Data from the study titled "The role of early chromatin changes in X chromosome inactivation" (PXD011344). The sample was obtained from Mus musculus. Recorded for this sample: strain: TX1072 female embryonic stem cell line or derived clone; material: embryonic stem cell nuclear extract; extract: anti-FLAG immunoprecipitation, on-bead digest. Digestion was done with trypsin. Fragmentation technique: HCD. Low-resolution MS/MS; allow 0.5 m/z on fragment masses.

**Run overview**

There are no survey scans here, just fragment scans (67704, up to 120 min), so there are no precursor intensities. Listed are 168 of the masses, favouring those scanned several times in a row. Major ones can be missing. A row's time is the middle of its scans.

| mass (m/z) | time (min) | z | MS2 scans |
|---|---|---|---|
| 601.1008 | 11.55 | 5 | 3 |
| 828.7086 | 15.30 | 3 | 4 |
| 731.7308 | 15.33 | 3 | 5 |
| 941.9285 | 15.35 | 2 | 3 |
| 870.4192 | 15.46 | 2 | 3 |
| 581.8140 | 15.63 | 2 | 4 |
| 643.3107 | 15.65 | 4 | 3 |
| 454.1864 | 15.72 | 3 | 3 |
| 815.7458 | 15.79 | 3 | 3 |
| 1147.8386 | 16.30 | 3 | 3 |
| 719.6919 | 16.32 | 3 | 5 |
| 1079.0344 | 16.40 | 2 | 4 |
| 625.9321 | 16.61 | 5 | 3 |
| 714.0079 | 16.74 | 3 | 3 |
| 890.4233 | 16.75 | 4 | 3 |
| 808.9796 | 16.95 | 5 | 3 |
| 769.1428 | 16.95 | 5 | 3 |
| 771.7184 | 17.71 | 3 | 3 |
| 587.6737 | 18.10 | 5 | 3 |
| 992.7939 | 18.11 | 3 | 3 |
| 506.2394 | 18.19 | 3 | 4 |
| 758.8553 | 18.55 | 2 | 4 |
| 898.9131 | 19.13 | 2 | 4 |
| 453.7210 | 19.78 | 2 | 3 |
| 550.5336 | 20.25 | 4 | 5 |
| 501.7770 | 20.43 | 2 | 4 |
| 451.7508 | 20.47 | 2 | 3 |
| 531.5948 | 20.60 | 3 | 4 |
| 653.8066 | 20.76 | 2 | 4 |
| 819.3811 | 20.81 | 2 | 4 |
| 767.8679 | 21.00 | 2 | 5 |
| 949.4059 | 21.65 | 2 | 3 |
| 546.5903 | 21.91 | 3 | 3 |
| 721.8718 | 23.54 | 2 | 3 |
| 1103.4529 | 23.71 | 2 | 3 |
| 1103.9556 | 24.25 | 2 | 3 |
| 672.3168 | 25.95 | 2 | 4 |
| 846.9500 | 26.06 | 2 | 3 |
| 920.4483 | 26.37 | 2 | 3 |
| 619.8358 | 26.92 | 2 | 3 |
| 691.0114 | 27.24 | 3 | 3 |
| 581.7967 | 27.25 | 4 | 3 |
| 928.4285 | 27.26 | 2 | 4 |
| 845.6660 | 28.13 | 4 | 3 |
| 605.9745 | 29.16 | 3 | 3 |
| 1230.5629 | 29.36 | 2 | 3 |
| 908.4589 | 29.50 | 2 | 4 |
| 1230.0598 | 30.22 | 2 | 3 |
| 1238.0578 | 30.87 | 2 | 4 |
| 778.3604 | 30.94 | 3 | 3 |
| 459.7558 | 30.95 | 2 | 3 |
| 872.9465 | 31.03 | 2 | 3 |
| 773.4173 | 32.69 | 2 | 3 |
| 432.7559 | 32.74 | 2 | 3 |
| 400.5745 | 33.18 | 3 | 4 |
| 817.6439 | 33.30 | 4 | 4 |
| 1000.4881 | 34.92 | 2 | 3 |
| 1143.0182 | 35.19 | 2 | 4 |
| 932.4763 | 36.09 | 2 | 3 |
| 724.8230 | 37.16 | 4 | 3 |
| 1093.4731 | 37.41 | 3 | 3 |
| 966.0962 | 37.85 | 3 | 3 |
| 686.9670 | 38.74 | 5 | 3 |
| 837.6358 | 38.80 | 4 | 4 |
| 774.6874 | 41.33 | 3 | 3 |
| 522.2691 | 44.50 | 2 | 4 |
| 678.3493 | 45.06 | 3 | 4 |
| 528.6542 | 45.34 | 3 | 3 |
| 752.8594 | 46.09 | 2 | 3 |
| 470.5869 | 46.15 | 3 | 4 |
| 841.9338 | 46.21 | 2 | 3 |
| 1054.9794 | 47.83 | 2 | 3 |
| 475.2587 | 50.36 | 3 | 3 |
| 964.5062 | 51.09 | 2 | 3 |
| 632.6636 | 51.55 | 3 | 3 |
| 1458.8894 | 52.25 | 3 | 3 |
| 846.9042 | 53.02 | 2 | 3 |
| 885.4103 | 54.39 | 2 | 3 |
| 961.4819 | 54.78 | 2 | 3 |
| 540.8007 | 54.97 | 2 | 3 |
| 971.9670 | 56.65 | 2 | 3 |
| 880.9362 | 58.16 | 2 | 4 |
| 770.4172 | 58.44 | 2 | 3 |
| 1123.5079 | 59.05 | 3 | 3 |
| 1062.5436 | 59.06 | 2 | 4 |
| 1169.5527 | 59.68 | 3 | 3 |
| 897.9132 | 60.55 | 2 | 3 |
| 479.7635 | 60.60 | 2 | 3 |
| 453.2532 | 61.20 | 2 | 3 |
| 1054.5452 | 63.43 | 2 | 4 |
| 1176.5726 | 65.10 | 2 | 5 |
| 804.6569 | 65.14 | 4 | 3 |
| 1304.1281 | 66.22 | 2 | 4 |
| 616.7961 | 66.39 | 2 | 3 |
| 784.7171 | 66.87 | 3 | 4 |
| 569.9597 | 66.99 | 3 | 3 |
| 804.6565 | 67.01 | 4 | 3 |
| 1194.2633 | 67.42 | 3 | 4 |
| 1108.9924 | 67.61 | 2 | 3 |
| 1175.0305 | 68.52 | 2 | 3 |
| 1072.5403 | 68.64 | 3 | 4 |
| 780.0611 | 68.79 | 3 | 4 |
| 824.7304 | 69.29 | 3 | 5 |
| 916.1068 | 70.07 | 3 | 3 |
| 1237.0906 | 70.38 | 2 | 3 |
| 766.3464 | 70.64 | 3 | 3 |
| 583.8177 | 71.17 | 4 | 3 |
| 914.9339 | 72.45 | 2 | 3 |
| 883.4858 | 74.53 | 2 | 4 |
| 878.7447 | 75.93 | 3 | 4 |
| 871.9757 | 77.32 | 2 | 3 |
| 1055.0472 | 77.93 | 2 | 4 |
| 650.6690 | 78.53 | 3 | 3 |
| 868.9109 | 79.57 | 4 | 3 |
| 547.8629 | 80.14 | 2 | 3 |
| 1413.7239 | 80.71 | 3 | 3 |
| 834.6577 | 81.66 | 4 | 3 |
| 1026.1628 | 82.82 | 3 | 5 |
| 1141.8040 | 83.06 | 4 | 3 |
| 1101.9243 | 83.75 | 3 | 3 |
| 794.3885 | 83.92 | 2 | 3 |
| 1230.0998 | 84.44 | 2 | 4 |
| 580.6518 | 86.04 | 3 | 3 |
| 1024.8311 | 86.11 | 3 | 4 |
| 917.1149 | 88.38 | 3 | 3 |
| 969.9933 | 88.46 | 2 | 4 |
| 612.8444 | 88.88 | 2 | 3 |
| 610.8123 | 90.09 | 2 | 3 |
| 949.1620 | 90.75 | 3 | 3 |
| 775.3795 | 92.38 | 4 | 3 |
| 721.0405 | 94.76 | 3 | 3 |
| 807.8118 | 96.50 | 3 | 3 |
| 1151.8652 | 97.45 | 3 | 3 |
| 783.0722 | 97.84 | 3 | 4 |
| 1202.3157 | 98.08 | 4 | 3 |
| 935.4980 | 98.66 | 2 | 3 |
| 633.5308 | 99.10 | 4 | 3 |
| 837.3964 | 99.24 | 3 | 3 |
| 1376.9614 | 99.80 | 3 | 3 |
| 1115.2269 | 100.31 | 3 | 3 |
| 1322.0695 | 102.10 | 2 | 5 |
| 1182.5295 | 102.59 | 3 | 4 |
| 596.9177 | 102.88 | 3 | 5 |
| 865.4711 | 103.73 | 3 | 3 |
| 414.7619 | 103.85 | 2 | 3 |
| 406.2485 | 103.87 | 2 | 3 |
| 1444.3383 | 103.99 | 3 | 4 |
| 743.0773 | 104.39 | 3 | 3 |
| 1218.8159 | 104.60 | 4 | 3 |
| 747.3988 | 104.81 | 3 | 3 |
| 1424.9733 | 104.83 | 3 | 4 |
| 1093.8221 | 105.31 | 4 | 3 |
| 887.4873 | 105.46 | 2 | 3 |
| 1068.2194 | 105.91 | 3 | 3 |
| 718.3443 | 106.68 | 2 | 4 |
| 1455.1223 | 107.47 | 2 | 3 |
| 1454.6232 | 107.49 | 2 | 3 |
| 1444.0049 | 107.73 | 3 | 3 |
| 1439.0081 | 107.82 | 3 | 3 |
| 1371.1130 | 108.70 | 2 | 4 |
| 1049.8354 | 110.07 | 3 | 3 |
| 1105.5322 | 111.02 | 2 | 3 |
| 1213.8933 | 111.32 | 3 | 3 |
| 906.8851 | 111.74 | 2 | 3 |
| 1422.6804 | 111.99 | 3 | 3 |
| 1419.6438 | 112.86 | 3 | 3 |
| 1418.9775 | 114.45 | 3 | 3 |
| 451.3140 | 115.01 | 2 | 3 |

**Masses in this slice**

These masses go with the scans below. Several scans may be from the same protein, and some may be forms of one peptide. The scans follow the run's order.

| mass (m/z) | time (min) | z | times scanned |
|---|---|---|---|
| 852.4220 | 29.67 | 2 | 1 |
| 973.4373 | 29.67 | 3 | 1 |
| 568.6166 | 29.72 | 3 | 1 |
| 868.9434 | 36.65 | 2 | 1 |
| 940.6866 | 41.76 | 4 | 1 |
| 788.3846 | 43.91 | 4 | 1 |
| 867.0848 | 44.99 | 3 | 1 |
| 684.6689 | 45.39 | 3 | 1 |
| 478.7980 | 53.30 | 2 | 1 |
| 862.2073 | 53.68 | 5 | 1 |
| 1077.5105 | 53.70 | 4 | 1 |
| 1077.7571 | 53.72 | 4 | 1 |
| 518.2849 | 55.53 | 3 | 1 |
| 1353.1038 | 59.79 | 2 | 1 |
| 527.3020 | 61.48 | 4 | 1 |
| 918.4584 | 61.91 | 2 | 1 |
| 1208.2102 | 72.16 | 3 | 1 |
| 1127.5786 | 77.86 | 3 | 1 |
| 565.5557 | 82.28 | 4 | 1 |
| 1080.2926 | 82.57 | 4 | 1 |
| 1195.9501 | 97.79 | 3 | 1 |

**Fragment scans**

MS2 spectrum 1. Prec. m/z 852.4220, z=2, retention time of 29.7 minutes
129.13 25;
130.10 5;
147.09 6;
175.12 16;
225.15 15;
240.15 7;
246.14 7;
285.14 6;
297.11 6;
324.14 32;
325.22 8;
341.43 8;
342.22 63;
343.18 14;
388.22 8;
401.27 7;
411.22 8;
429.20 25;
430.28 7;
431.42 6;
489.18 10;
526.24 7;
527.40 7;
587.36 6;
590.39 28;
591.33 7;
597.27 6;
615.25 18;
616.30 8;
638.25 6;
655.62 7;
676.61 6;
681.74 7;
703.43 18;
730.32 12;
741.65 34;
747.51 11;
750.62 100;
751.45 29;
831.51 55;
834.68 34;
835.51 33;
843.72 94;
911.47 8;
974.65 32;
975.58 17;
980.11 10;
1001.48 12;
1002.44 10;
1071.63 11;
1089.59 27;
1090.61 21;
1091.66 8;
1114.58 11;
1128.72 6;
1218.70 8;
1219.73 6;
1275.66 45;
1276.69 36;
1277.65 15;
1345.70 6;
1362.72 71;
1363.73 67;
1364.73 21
Assigned peaks: y1 175.12, y2 246.14, y4 388.22, y5 489.18, y6 590.39, y7 703.43, y10 974.65, y11 1089.59, y12 1218.70, y13 1275.66, y13 2+ 638.25, y14 1362.72, y15 2+ 750.62, b3 342.22, b4 429.20, b6 615.25, b7 730.32, b10 1001.48, b11 1114.58, y11-H2O 1071.63, y14-NH3 1345.70, b3-H2O 324.14, b4-H2O 411.22, b6-H2O 597.27, a4 401.27, a6 587.36, prec-H2O 2+ 843.72, b4 M+1 430.28, y6 M+1 591.33, b6 M+1 616.30, y10 M+1 975.58, y11 M+1 1090.61, y12 M+1 1219.73, y13 M+1 1276.69, y14 M+1 1363.73
Suggested sequence: GFHSGEDSALITTAAAR
Match probability: 99%

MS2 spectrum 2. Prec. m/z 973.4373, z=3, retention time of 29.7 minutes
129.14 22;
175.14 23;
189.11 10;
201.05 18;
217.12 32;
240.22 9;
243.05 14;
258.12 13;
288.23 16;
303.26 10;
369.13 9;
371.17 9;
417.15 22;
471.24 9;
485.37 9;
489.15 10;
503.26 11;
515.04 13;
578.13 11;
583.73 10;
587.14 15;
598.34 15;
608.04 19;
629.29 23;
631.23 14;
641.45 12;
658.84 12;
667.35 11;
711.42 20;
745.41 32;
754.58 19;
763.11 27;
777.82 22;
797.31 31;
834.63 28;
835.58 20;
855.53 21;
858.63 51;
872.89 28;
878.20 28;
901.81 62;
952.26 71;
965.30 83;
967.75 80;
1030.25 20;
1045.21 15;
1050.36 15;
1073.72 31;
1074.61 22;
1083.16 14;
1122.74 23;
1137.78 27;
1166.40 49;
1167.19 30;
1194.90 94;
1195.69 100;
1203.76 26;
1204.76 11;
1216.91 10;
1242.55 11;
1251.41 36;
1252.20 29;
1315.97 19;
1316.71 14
Assigned peaks: y1 175.14, y9 2+ 515.04, y14 2+ 754.58, y18 2+ 965.30, y19 2+ 1030.25, y20 2+ 1073.72, y22 2+ 1137.78, y23 2+ 1166.40, y23 3+ 777.82, y24 2+ 1194.90, y25 2+ 1251.41, y25 3+ 834.63, y26 2+ 1315.97, b2 217.12, b3 288.23, b4 417.15, b19 2+ 901.81, y4-NH3 369.13, a2 189.11
Suggested sequence: SEAELGGGASEDGHLSFTGSDRDQQGPGR picked at isotope +1
Match probability: 95%

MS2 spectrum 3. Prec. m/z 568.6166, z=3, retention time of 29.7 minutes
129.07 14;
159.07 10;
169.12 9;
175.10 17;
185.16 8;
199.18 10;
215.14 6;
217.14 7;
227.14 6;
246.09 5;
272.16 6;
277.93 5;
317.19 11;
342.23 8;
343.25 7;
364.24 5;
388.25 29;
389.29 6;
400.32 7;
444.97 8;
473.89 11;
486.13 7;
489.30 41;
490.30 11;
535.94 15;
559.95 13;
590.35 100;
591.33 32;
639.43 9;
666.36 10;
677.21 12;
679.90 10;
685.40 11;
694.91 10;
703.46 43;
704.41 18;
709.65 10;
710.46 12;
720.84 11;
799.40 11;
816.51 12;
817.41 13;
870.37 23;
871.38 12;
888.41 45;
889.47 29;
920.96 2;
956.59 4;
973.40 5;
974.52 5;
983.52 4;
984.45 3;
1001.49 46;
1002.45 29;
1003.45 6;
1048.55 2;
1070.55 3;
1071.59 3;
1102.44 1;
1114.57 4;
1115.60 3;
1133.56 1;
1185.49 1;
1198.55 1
The same neutral mass as scan 1, in a different charge state and at about the same time. Recurring here: that scan's b10, b11, y1, y2, y4, y5, y6 and y7.
Assigned peaks: y1 175.10, y2 246.09, y3 317.19, y3 2+ 159.07, y4 388.25, y5 489.30, y6 590.35, y7 703.46, y8 816.51, b3 342.23, b4 2+ 215.14, b5 486.13, b8 817.41, b9 888.41, b10 1001.49, b11 1114.57, y10-H2O 956.59, y11-H2O 1071.59, b9-H2O 870.37, b10-H2O 983.52, b15-H2O 2+ 720.84, y7-H2O or b14-H2O 2+ 685.40, b8-H2O or y8-NH3 799.40, y4 M+1 389.29, y5 M+1 490.30, y6 M+1 591.33, y7 M+1 704.41, b9-H2O M+1 871.38, b9 M+1 889.47, b10 M+1 1002.45, b11 M+1 1115.60
Suggested sequence: GFHSGEDSALITTAAAR
Match probability: 99%

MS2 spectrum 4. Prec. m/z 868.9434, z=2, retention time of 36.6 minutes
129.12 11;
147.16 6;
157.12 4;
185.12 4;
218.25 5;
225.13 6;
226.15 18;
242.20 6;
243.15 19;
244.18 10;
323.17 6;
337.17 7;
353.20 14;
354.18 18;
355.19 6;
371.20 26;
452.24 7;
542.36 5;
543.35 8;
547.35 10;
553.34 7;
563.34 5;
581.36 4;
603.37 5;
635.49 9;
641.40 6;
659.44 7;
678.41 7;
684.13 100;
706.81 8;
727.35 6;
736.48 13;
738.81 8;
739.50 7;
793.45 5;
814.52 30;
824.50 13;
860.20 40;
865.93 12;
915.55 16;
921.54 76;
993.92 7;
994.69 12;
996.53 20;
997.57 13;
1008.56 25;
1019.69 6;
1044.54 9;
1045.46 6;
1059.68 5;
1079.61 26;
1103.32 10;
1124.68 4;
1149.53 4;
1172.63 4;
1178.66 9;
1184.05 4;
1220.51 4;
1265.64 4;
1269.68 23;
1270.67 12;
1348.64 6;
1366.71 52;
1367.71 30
Assigned peaks: y1 147.16, y2 218.25, y5 547.35, y8 814.52, y9 915.55, y10 1044.54, y12 1269.68, y12 2+ 635.49, y13 1366.71, y13 2+ 684.13, b2 243.15, b3 371.20, y1-H2O 129.12, y13-H2O 1348.64, b2-H2O 225.13, b2-NH3 226.15, b3-H2O 353.20, b3-NH3 354.18, prec-H2O 2+ 860.20, b3-NH3 M+1 355.19, y10 M+1 1045.46, y12 M+1 1270.67, y13 M+1 1367.71
Suggested sequence: QNQPPQETPGISELAK
Match probability: 98%

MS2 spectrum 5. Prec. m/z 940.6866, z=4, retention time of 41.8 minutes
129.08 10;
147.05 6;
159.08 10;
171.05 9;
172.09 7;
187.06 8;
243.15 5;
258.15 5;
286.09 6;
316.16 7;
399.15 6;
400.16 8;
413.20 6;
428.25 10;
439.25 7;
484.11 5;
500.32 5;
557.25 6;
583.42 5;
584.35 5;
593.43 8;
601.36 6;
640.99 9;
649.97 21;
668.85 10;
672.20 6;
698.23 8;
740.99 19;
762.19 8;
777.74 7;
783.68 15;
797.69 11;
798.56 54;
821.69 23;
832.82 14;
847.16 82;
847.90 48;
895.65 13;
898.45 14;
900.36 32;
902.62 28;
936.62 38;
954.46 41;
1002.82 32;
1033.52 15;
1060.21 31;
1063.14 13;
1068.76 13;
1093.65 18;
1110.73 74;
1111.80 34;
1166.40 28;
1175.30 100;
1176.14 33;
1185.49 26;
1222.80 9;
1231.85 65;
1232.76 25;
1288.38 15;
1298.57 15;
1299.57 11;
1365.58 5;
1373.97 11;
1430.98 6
Assigned peaks: y1 147.05, y3 439.25, y9 1093.65, y16 2+ 902.62, y18 2+ 1002.82, y18 3+ 668.85, y19 2+ 1060.21, y20 2+ 1110.73, y20 3+ 740.99, y21 2+ 1175.30, y21 3+ 783.68, y22 2+ 1231.85, y23 2+ 1288.38, y25 2+ 1373.97, y26 2+ 1430.98, y26 3+ 954.46, y29 3+ 1068.76, b2 171.05, b5 428.25, b6 557.25, b7 672.20, b9 900.36, b12 1185.49, b12 2+ 593.43, b13 1298.57, b13 2+ 649.97, y1-H2O 129.08, y2-H2O 258.15, y22-H2O 2+ 1222.80, a5 400.16, y22 3+ or b16 2+ 821.69, b13 M+1 1299.57
Suggested sequence: LGAGEEDEVNGNLLETDAEGHSEATKGNLNQQYEK
Match probability: 99%

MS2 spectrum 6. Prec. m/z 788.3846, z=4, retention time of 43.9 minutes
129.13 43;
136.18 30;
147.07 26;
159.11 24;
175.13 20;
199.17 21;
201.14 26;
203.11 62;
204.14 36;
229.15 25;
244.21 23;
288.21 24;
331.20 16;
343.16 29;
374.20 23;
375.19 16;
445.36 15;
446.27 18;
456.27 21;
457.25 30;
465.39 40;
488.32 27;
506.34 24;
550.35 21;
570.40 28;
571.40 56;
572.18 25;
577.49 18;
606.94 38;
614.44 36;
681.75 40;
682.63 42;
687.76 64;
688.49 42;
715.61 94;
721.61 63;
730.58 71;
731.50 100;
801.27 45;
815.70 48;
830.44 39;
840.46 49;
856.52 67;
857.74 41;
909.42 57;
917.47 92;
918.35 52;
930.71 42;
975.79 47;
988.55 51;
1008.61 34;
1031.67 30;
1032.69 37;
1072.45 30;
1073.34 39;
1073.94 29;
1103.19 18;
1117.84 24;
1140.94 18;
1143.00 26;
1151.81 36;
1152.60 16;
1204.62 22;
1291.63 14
Assigned peaks: y1 147.07, y8 917.47, y11 1204.62, y18 2+ 988.55, y19 3+ 688.49, y24 2+ 1291.63, b4 456.27, b8 840.46, b15 2+ 801.27, b17 2+ 909.42, y1-H2O 129.13, y10 or b21 2+ 1117.84, y8 M+1 918.35
Suggested sequence: CQHSLDGVTFSLDPTESESSIAELKSLQ(deam)K
Match probability: 70%
Competing matches: other 30%

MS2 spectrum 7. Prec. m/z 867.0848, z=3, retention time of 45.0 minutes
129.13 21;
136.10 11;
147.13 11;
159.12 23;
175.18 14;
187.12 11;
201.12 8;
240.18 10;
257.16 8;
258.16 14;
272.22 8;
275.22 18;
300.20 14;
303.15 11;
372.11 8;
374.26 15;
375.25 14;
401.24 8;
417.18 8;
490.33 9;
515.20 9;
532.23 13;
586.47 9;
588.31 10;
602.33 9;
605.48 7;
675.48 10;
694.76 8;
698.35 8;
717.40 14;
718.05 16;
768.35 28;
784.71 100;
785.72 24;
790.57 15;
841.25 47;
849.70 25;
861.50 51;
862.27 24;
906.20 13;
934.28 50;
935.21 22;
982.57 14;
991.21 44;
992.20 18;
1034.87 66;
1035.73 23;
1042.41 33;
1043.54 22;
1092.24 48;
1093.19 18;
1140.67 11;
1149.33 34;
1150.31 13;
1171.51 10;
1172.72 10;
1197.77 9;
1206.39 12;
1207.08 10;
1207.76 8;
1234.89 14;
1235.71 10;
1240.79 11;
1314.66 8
Assigned peaks: y1 147.13, y2 275.22, y3 374.26, y6 675.48, y7 790.57, y8 861.50, y12 1314.66, y14 2+ 784.71, y15 2+ 841.25, y17 2+ 934.28, y18 2+ 991.21, y19 2+ 1034.87, y20 2+ 1092.24, y21 2+ 1149.33, y22 2+ 1206.39, y23 2+ 1234.89, b3 303.15, b4 417.18, b5 532.23, y1-H2O 129.13, y2-H2O 257.16, y2-NH3 258.16, b5-NH3 515.20
Suggested sequence: MGNNDSNGELPRPENLADTTVVQK
Match probability: 99%

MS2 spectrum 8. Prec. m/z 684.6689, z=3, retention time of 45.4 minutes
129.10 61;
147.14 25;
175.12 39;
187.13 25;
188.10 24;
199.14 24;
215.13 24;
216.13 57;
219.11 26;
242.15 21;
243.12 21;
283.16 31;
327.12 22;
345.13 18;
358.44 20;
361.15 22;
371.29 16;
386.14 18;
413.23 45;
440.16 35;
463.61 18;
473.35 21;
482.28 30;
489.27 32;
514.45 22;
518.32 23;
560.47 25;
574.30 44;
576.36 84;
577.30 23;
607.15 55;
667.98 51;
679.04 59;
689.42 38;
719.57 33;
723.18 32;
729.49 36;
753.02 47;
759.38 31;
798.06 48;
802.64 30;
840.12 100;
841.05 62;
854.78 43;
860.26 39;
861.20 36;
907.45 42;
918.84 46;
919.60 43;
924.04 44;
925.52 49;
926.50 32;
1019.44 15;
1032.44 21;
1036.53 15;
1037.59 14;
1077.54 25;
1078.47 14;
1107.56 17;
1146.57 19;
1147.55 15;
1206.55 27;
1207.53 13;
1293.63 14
Assigned peaks: y1 175.12, y3 361.15, y4 489.27, y5 576.36, y6 689.42, y10 1077.54, y11 1206.55, y12 2+ 667.98, y14 2+ 798.06, y15 2+ 854.78, y16 2+ 918.84, b2 216.13, b3 345.13, b10 2+ 560.47, b2-NH3 199.14, b3-H2O 327.12, prec-H2O 3+ 679.04, y5 M+1 577.30, y10 M+1 1078.47, y11 M+1 1207.53
Suggested sequence: NTELFLKESGDELSQADR
Match probability: 99%

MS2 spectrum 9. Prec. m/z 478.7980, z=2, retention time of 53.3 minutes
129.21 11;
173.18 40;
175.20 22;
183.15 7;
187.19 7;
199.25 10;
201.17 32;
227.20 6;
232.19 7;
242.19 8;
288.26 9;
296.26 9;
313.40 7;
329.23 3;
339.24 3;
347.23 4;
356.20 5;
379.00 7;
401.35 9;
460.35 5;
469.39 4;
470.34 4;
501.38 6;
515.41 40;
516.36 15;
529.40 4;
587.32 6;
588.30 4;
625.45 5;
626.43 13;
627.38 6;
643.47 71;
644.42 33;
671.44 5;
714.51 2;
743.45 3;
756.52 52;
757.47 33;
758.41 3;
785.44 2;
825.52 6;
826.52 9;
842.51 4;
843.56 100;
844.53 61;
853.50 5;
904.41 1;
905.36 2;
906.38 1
Assigned peaks: y1 175.20, y2 288.26, y3 401.35, y4 515.41, y5 643.47, y6 756.52, y6 2+ 379.00, y7 843.56, b2 201.17, y5-H2O 625.45, y5-NH3 626.43, y7-H2O 825.52, y7-NH3 826.52, b2-H2O 183.15, b3-H2O 296.26, a2 173.18, y4 M+1 516.36, y5-NH3 M+1 627.38, y5 M+1 644.42, y6 M+1 757.47, y7 M+1 844.53
Suggested sequence: ISIQNLIR
Match probability: 99%

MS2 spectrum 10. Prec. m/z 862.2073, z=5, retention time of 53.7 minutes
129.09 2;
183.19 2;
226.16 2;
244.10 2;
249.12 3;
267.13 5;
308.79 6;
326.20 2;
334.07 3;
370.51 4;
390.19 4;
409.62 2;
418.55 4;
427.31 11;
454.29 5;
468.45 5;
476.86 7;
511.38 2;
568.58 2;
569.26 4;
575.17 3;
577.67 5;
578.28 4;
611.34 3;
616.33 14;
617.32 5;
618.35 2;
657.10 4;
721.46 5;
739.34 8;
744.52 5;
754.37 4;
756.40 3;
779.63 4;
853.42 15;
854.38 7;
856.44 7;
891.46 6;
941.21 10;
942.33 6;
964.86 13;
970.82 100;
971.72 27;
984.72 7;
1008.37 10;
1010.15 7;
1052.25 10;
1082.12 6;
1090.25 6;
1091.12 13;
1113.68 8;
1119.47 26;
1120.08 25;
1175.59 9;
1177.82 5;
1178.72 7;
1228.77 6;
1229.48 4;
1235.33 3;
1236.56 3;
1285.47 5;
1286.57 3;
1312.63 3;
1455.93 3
Assigned peaks: y4 390.19, y6 616.33, y6 2+ 308.79, y7 744.52, y8 891.46, y12 1175.59, y13 1312.63, y18 2+ 941.21, y23 2+ 1228.77, y27 3+ 970.82, y28 3+ 1008.37, y29 3+ 1052.25, y31 3+ 1119.47, b2 267.13, b6 611.34, b7 739.34, b8 853.42, b8 2+ 427.31, b9 2+ 476.86, b12 1285.47, b2-H2O 249.12, y27-H2O 3+ or y27-NH3 3+ 964.86, y6 M+1 617.32, b8 M+1 854.38, b12 M+1 1286.57
Suggested sequence: EHGGETQNVSDMIPLDKTHSYSPLETQHGAGVFQPESAGR
Match probability: 90%

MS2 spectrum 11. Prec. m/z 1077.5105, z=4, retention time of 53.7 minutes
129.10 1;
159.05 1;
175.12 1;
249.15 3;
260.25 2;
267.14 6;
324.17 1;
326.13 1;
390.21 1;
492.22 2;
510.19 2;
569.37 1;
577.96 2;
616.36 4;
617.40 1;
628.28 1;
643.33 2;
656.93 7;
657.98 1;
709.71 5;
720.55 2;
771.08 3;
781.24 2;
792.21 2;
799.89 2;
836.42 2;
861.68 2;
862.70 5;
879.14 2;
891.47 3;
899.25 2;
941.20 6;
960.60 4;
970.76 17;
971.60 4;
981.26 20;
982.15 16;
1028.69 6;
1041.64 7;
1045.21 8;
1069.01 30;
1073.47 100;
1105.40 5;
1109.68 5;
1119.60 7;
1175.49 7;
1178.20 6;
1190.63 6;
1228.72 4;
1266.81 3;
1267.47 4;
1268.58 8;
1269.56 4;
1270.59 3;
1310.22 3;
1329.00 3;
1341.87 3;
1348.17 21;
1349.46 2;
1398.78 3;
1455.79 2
The same neutral mass as scan 10, in a different charge state and at about the same time. The peaks in common include that scan's b2, y4, y6, y8, y12, y18 2+, y23 2+ and y27 3+.
Assigned peaks: y4 390.21, y6 616.36, y8 891.47, y12 1175.49, y13 2+ 656.93, y18 2+ 941.20, y21 2+ 1109.68, y22 2+ 1178.20, y23 2+ 1228.72, y27 3+ 970.76, y35 3+ 1266.81, b2 267.14, b3 324.17, b5 510.19, b11 2+ 577.96, b13 1398.78, b2-H2O 249.15, b12-H2O 1267.47, b12-NH3 1268.58, b28 3+ or b19 2+ 1045.21, y6 M+1 617.40, b12-NH3 M+1 1269.56
Suggested sequence: EHGGETQNVSDMIPLDKTHSYSPLETQHGAGVFQPESAGR
Match probability: 99%

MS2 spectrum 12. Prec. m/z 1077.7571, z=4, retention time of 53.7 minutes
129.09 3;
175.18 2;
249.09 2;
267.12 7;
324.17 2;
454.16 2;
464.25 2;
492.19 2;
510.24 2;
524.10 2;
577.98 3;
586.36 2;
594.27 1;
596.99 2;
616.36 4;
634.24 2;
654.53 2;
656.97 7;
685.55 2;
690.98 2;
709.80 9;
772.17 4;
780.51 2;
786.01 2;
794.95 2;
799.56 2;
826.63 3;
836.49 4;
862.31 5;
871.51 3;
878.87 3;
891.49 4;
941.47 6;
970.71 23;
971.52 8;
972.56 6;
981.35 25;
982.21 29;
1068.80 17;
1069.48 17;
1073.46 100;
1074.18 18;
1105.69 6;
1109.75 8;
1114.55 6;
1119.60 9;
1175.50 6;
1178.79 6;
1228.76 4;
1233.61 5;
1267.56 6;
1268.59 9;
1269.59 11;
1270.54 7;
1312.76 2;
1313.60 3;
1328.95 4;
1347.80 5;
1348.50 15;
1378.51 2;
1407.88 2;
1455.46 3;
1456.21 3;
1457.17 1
Assigned peaks: y1 175.18, y6 616.36, y8 891.49, y12 1175.50, y13 1312.76, y13 2+ 656.97, y21 2+ 1109.75, y23 2+ 1228.76, y27 2+ 1455.46, y27 3+ 970.71, y31 3+ 1119.60, y38 3+ 1347.80, b2 267.12, b3 324.17, b5 510.24, b11 2+ 577.98, b2-H2O 249.09, b5-H2O 492.19, b12-H2O 1267.56, b12-NH3 1268.59
Suggested sequence: EHGGETQNVSDMIPLDKTHSYSPLETQHGAGVFQPESAGR picked at isotope +1
Match probability: 75%
Competing matches: EHGGETQNVSDMIPLDKTHSYSPLETQ(deam)HGAGVFQPESAGR 10%; other 15%
The extra dalton could be deamidation or an isotope peak.

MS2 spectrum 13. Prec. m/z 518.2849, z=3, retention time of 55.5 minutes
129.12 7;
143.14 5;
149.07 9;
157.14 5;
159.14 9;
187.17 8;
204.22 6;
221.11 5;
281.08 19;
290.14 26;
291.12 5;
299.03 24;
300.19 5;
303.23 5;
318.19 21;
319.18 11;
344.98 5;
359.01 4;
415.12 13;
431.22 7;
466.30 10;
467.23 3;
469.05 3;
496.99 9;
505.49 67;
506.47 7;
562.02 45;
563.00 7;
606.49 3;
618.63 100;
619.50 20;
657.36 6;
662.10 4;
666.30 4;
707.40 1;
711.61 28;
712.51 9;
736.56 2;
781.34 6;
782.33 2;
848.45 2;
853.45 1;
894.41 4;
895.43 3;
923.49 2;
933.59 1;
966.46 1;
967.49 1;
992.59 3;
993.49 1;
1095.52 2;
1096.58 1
Assigned peaks: y3 303.23, y5 2+ 281.08, y6 657.36, y9 2+ 505.49, y10 2+ 562.02, y11 2+ 618.63, y12 2+ 711.61, b2 318.19, b3 431.22, y1-H2O 157.14, y4-NH3 415.12, y8-H2O 3+ 299.03, y9-NH3 992.59, a2 290.14, W immonium 159.14
Suggested sequence: MWLLPVRPQEAGR
Match probability: 99%

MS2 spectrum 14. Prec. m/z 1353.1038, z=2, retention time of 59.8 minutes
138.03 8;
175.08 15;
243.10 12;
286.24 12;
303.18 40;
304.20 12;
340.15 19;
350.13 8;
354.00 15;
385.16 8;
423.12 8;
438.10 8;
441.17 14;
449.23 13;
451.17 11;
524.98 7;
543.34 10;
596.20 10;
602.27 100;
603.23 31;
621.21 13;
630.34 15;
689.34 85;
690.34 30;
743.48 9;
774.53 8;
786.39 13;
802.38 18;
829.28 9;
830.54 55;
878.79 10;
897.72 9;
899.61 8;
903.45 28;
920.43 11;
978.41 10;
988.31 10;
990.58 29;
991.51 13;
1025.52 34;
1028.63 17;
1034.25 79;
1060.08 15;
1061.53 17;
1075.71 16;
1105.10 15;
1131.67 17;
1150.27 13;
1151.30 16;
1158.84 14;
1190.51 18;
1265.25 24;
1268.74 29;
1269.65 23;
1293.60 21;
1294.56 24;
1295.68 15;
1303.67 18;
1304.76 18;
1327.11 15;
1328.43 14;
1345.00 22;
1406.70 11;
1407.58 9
Assigned peaks: y1 175.08, y2 303.18, y5 602.27, y6 689.34, y7 802.38, y8 903.45, y9 990.58, y10 1061.53, y11 1190.51, y12 1293.60, y13 1406.70, y19 2+ 1034.25, b3 350.13, b4 451.17, b9 978.41, y2-NH3 286.24, b6-H2O 621.21, a4 423.12, y5 M+1 603.23, y6 M+1 690.34, y9 M+1 991.51, y13 M+1 1407.58
Suggested sequence: FSDTSTPQNTGYLCEASTLSPSDQR
Match probability: 99%

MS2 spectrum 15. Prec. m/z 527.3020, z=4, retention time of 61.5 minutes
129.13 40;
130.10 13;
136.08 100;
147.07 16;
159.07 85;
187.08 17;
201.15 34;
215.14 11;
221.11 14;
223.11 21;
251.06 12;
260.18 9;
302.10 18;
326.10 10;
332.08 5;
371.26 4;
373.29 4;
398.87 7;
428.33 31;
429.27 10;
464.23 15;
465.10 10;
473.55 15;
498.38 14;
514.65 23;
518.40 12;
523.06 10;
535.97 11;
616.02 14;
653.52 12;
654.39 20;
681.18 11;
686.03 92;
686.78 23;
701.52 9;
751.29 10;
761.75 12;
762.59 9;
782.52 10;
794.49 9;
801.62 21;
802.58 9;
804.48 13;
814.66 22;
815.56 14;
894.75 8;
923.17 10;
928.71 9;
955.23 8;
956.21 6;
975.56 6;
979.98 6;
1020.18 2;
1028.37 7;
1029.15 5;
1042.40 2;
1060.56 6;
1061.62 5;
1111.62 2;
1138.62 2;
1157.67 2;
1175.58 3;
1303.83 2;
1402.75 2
Assigned peaks: y1 147.07, y3 373.29, y7 814.66, y9 2+ 535.97, y10 1157.67, b2 159.07, b7 801.62, b9 2+ 518.40, b17 2+ 979.98, y1-H2O 129.13, b12-NH3 1402.75, b12-H2O 2+ 701.52, y2 or b3 260.18, Y immonium 136.08, b7 M+1 802.58, y7 M+1 815.56
Suggested sequence: TGTHLKYFSQKQDVVLIK picked at isotope +1
Match probability: 99%

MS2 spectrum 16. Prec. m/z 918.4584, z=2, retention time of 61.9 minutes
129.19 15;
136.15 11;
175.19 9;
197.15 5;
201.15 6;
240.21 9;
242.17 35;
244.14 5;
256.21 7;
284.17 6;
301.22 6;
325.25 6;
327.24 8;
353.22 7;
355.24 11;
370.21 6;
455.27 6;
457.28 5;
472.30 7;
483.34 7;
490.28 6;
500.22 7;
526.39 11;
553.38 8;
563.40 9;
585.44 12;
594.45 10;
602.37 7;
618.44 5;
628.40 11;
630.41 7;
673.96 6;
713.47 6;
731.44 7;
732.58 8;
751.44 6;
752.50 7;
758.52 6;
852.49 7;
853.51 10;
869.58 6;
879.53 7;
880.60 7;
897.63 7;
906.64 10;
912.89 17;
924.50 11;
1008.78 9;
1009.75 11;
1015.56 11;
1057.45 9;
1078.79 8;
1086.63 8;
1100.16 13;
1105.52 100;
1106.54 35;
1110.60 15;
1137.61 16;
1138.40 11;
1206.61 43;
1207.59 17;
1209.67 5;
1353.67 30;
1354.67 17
Assigned peaks: y1 175.19, y5 563.40, y8 879.53, y10 1105.52, y10 2+ 553.38, y11 1206.61, y12 1353.67, b2 129.19, b3 242.17, b4 355.24, b5 483.34, b6 630.41, b7 731.44, y2-H2O 244.14, b7-H2O 713.47, a4 327.24, a5 455.27, a6 602.37, y10 M+1 1106.54, y11 M+1 1207.59, y12 M+1 1354.67
Suggested sequence: AGILQFTPENSDSTLSR
Match probability: 99%

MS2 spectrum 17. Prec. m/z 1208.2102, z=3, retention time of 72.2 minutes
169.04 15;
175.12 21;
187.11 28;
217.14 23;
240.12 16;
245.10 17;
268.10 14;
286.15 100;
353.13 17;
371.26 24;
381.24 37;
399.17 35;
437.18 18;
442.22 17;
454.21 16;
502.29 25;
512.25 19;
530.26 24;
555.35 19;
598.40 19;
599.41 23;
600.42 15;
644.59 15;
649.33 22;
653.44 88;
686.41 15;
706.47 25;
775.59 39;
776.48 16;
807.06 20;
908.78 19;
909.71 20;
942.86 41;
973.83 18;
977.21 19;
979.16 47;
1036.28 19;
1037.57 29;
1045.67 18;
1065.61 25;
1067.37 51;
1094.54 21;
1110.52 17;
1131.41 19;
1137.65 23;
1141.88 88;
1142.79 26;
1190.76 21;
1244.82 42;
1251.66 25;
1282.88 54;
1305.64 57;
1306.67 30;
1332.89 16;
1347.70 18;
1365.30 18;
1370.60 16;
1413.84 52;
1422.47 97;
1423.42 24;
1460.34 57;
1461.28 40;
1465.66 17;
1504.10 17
Assigned peaks: y6 649.33, y10 1037.57, y11 1094.54, y13 1305.64, y13 2+ 653.44, y15 2+ 775.59, y24 2+ 1282.88, y27 2+ 1460.34, y27 3+ 973.83, y28 2+ 1504.10, b2 187.11, b3 286.15, b4 399.17, b5 530.26, b2-H2O 169.04, b3-H2O 268.10, b4-H2O 381.24, b5-H2O 512.25, b6-H2O 599.41, b7-H2O 686.41, a4 371.26, a5 502.29, y13 M+1 1306.67
Suggested sequence: EGVLMSSPEEGGEEERDLEPFPNGSATESLNMGK
Match probability: 90%

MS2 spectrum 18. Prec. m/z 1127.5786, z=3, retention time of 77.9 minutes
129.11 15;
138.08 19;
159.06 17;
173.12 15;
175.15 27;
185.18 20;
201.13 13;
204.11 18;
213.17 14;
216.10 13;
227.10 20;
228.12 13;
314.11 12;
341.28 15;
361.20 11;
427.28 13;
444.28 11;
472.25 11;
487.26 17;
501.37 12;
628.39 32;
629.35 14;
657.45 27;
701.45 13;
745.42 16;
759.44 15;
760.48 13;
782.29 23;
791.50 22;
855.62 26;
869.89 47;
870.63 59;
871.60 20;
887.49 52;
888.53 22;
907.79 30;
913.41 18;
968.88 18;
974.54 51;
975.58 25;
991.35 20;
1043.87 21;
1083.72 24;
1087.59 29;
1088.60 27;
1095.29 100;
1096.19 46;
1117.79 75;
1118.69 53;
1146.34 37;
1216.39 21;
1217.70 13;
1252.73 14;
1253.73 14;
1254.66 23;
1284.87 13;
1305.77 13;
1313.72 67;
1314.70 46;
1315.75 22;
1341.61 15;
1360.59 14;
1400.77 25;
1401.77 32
Assigned peaks: y1 175.15, y4 501.37, y8 887.49, y8 2+ 444.28, y9 974.54, y10 1087.59, y12 1313.72, y12 2+ 657.45, y13 1400.77, b2 213.17, b3 341.28, a2 185.18, a13 1252.73, y8 M+1 888.53, y9 M+1 975.58, y12 M+1 1314.70
Suggested sequence: LVQGPDSTGILKAEDLENVSPEISPSSDNIVR picked at isotope +1
Match probability: 80%
Competing matches: LVQGPDSTGILKAEDLEN(deam)VSPEISPSSDNIVR 10%
The extra dalton could be deamidation or an isotope peak.

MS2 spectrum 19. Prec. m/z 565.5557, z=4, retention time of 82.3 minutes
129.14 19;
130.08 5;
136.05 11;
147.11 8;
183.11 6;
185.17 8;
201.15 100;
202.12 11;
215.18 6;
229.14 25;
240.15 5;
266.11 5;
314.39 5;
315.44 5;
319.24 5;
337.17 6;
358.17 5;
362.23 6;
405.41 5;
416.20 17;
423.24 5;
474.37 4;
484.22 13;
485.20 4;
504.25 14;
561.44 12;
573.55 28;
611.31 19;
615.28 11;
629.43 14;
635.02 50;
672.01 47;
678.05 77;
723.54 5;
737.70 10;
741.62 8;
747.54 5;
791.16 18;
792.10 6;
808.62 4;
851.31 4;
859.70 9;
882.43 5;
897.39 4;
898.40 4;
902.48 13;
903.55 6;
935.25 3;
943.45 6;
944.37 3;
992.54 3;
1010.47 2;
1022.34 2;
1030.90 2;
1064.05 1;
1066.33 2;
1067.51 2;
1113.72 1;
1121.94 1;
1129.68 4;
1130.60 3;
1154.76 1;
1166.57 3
Assigned peaks: y1 147.11, y3 319.24, y4 416.20, y7 723.54, y7 2+ 362.23, y9 897.39, y10 1010.47, y14 2+ 747.54, y15 2+ 791.16, y16 2+ 859.70, y16 3+ 573.55, y17 3+ 611.31, y19 3+ 678.05, b2 229.14, b3 358.17, b9 992.54, b13 3+ 484.22, y1-H2O 129.14, y19-H2O 3+ 672.01, a2 201.15
Suggested sequence: DLEALHSLLKEISSHGLPGDK
Match probability: 99%

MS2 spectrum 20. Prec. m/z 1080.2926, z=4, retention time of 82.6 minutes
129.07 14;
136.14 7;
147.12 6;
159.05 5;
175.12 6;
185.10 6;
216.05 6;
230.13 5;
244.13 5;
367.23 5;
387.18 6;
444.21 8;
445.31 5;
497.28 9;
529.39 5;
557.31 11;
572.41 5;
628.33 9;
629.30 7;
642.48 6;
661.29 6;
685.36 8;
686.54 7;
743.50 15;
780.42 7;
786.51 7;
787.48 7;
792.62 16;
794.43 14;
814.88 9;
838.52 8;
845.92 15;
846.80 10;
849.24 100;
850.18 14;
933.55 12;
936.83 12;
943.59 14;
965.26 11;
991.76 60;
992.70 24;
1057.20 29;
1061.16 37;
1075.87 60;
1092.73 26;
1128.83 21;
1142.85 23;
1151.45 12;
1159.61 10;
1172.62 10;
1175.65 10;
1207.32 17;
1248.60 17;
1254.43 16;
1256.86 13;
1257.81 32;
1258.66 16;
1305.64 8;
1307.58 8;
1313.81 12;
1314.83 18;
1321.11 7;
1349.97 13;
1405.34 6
Assigned peaks: y1 147.12, y7 794.43, y13 2+ 743.50, y18 2+ 991.76, y19 2+ 1057.20, y20 2+ 1092.73, y23 3+ 838.52, y24 2+ 1313.81, y31 3+ 1128.83, b4 444.21, b5 557.31, b6 685.36, b7 786.51, b8 933.55, b10 1175.65, b15 2+ 845.92, y1-H2O 129.07, a5 529.39
Suggested sequence: LSDKLQTFLETQSQALTEVAMPGKDVPELSQHMQESTAK picked at isotope +2
Match probability: 90%

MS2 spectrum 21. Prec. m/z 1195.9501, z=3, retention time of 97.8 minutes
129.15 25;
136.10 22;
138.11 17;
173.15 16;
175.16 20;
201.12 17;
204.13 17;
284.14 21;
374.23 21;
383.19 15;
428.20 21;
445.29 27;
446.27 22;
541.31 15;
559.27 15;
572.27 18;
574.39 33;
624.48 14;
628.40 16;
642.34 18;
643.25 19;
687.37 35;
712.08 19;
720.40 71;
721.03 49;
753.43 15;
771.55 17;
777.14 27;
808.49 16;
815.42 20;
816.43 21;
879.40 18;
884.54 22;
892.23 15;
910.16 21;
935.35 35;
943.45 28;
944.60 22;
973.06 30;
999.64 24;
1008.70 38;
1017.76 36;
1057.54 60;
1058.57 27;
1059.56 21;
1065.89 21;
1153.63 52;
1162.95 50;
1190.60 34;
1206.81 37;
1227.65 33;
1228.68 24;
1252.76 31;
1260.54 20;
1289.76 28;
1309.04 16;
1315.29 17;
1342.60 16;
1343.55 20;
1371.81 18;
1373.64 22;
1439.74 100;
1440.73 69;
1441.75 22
Assigned peaks: y1 175.16, y3 374.23, y4 445.29, y5 574.39, y6 687.37, y7 815.42, y8 943.45, y9 1057.54, y11 1227.65, y13 1439.74, y13 2+ 720.40, y14 2+ 777.14, y18 2+ 935.35, b2 201.12, b6 559.27, b12 1260.54, b13 1373.64, b18 2+ 910.16, b21 2+ 1017.76, b6-H2O 541.31, b7-H2O 642.34, b20-H2O 2+ 973.06, b21-H2O 2+ 1008.70, b25-H2O 2+ 1206.81, a2 173.15, b5-H2O or y4-NH3 428.20, y17 2+ or b9-H2O 884.54, y12 or y26 2+ 1342.60, y8 M+1 944.60, y9 M+1 1058.57, y11 M+1 1228.68, y13 M+1 1440.73
Suggested sequence: SLSGTLTELDDKLSSGLTSGALPDAVNQQLEAAQR
Match probability: 99%

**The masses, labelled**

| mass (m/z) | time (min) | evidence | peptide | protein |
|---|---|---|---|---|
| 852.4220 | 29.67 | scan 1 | GFHSGEDSALITTAAAR | Dst |
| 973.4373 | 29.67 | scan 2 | SEAELGGGASEDGHLSFTGSDRDQQGPGR picked at isotope +1 | Dst |
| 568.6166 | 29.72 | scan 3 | GFHSGEDSALITTAAAR | Dst |
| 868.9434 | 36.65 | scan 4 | QNQPPQETPGISELAK | Dst |
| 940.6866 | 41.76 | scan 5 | LGAGEEDEVNGNLLETDAEGHSEATKGNLNQQYEK | Dst |
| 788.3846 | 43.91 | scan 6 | CQHSLDGVTFSLDPTESESSIAELKSLQ(deam)K (uncertain) | Dst, if the peptide is right |
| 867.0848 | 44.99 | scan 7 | MGNNDSNGELPRPENLADTTVVQK | Dst |
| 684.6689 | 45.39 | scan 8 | NTELFLKESGDELSQADR | Dst |
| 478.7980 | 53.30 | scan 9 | ISIQNLIR | Dst |
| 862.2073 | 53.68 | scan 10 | EHGGETQNVSDMIPLDKTHSYSPLETQHGAGVFQPESAGR | Dst |
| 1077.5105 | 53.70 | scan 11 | EHGGETQNVSDMIPLDKTHSYSPLETQHGAGVFQPESAGR | Dst |
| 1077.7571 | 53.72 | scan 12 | EHGGETQNVSDMIPLDKTHSYSPLETQHGAGVFQPESAGR picked at isotope +1 (uncertain) | Dst |
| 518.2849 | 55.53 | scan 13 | MWLLPVRPQEAGR | Dst |
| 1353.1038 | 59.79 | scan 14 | FSDTSTPQNTGYLCEASTLSPSDQR | Dst |
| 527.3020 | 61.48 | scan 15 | TGTHLKYFSQKQDVVLIK picked at isotope +1 | Dst |
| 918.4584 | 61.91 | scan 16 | AGILQFTPENSDSTLSR | Dst |
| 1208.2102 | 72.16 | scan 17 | EGVLMSSPEEGGEEERDLEPFPNGSATESLNMGK | Dst |
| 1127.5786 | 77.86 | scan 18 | LVQGPDSTGILKAEDLENVSPEISPSSDNIVR picked at isotope +1 (uncertain) | Dst |
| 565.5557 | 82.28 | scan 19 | DLEALHSLLKEISSHGLPGDK | Dst |
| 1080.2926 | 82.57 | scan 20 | LSDKLQTFLETQSQALTEVAMPGKDVPELSQHMQESTAK picked at isotope +2 | Dst |
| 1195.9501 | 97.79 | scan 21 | SLSGTLTELDDKLSSGLTSGALPDAVNQQLEAAQR | Dst |

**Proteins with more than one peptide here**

- Scans 1, 2, 3, 4, 5, 7, 8, 9, 10, 11, 12, 13, 14, 15, 16, 17, 18, 19, 20 and 21: 17 peptides of Dystonin (Dst, Q91ZU6). These scans cover residues 1733-1745, 2094-2117, 2222-2246, 2610-2649, 2698-2758, 2785-2818, 2989-3005, 3111-3118, 3166-3181, 3632-3649, 3744-3778, 4205-4243, 4250-4270, 4678-4712, 6480-6497 and 7284-7300 of its 7393 residues. Scan 6 may belong here too.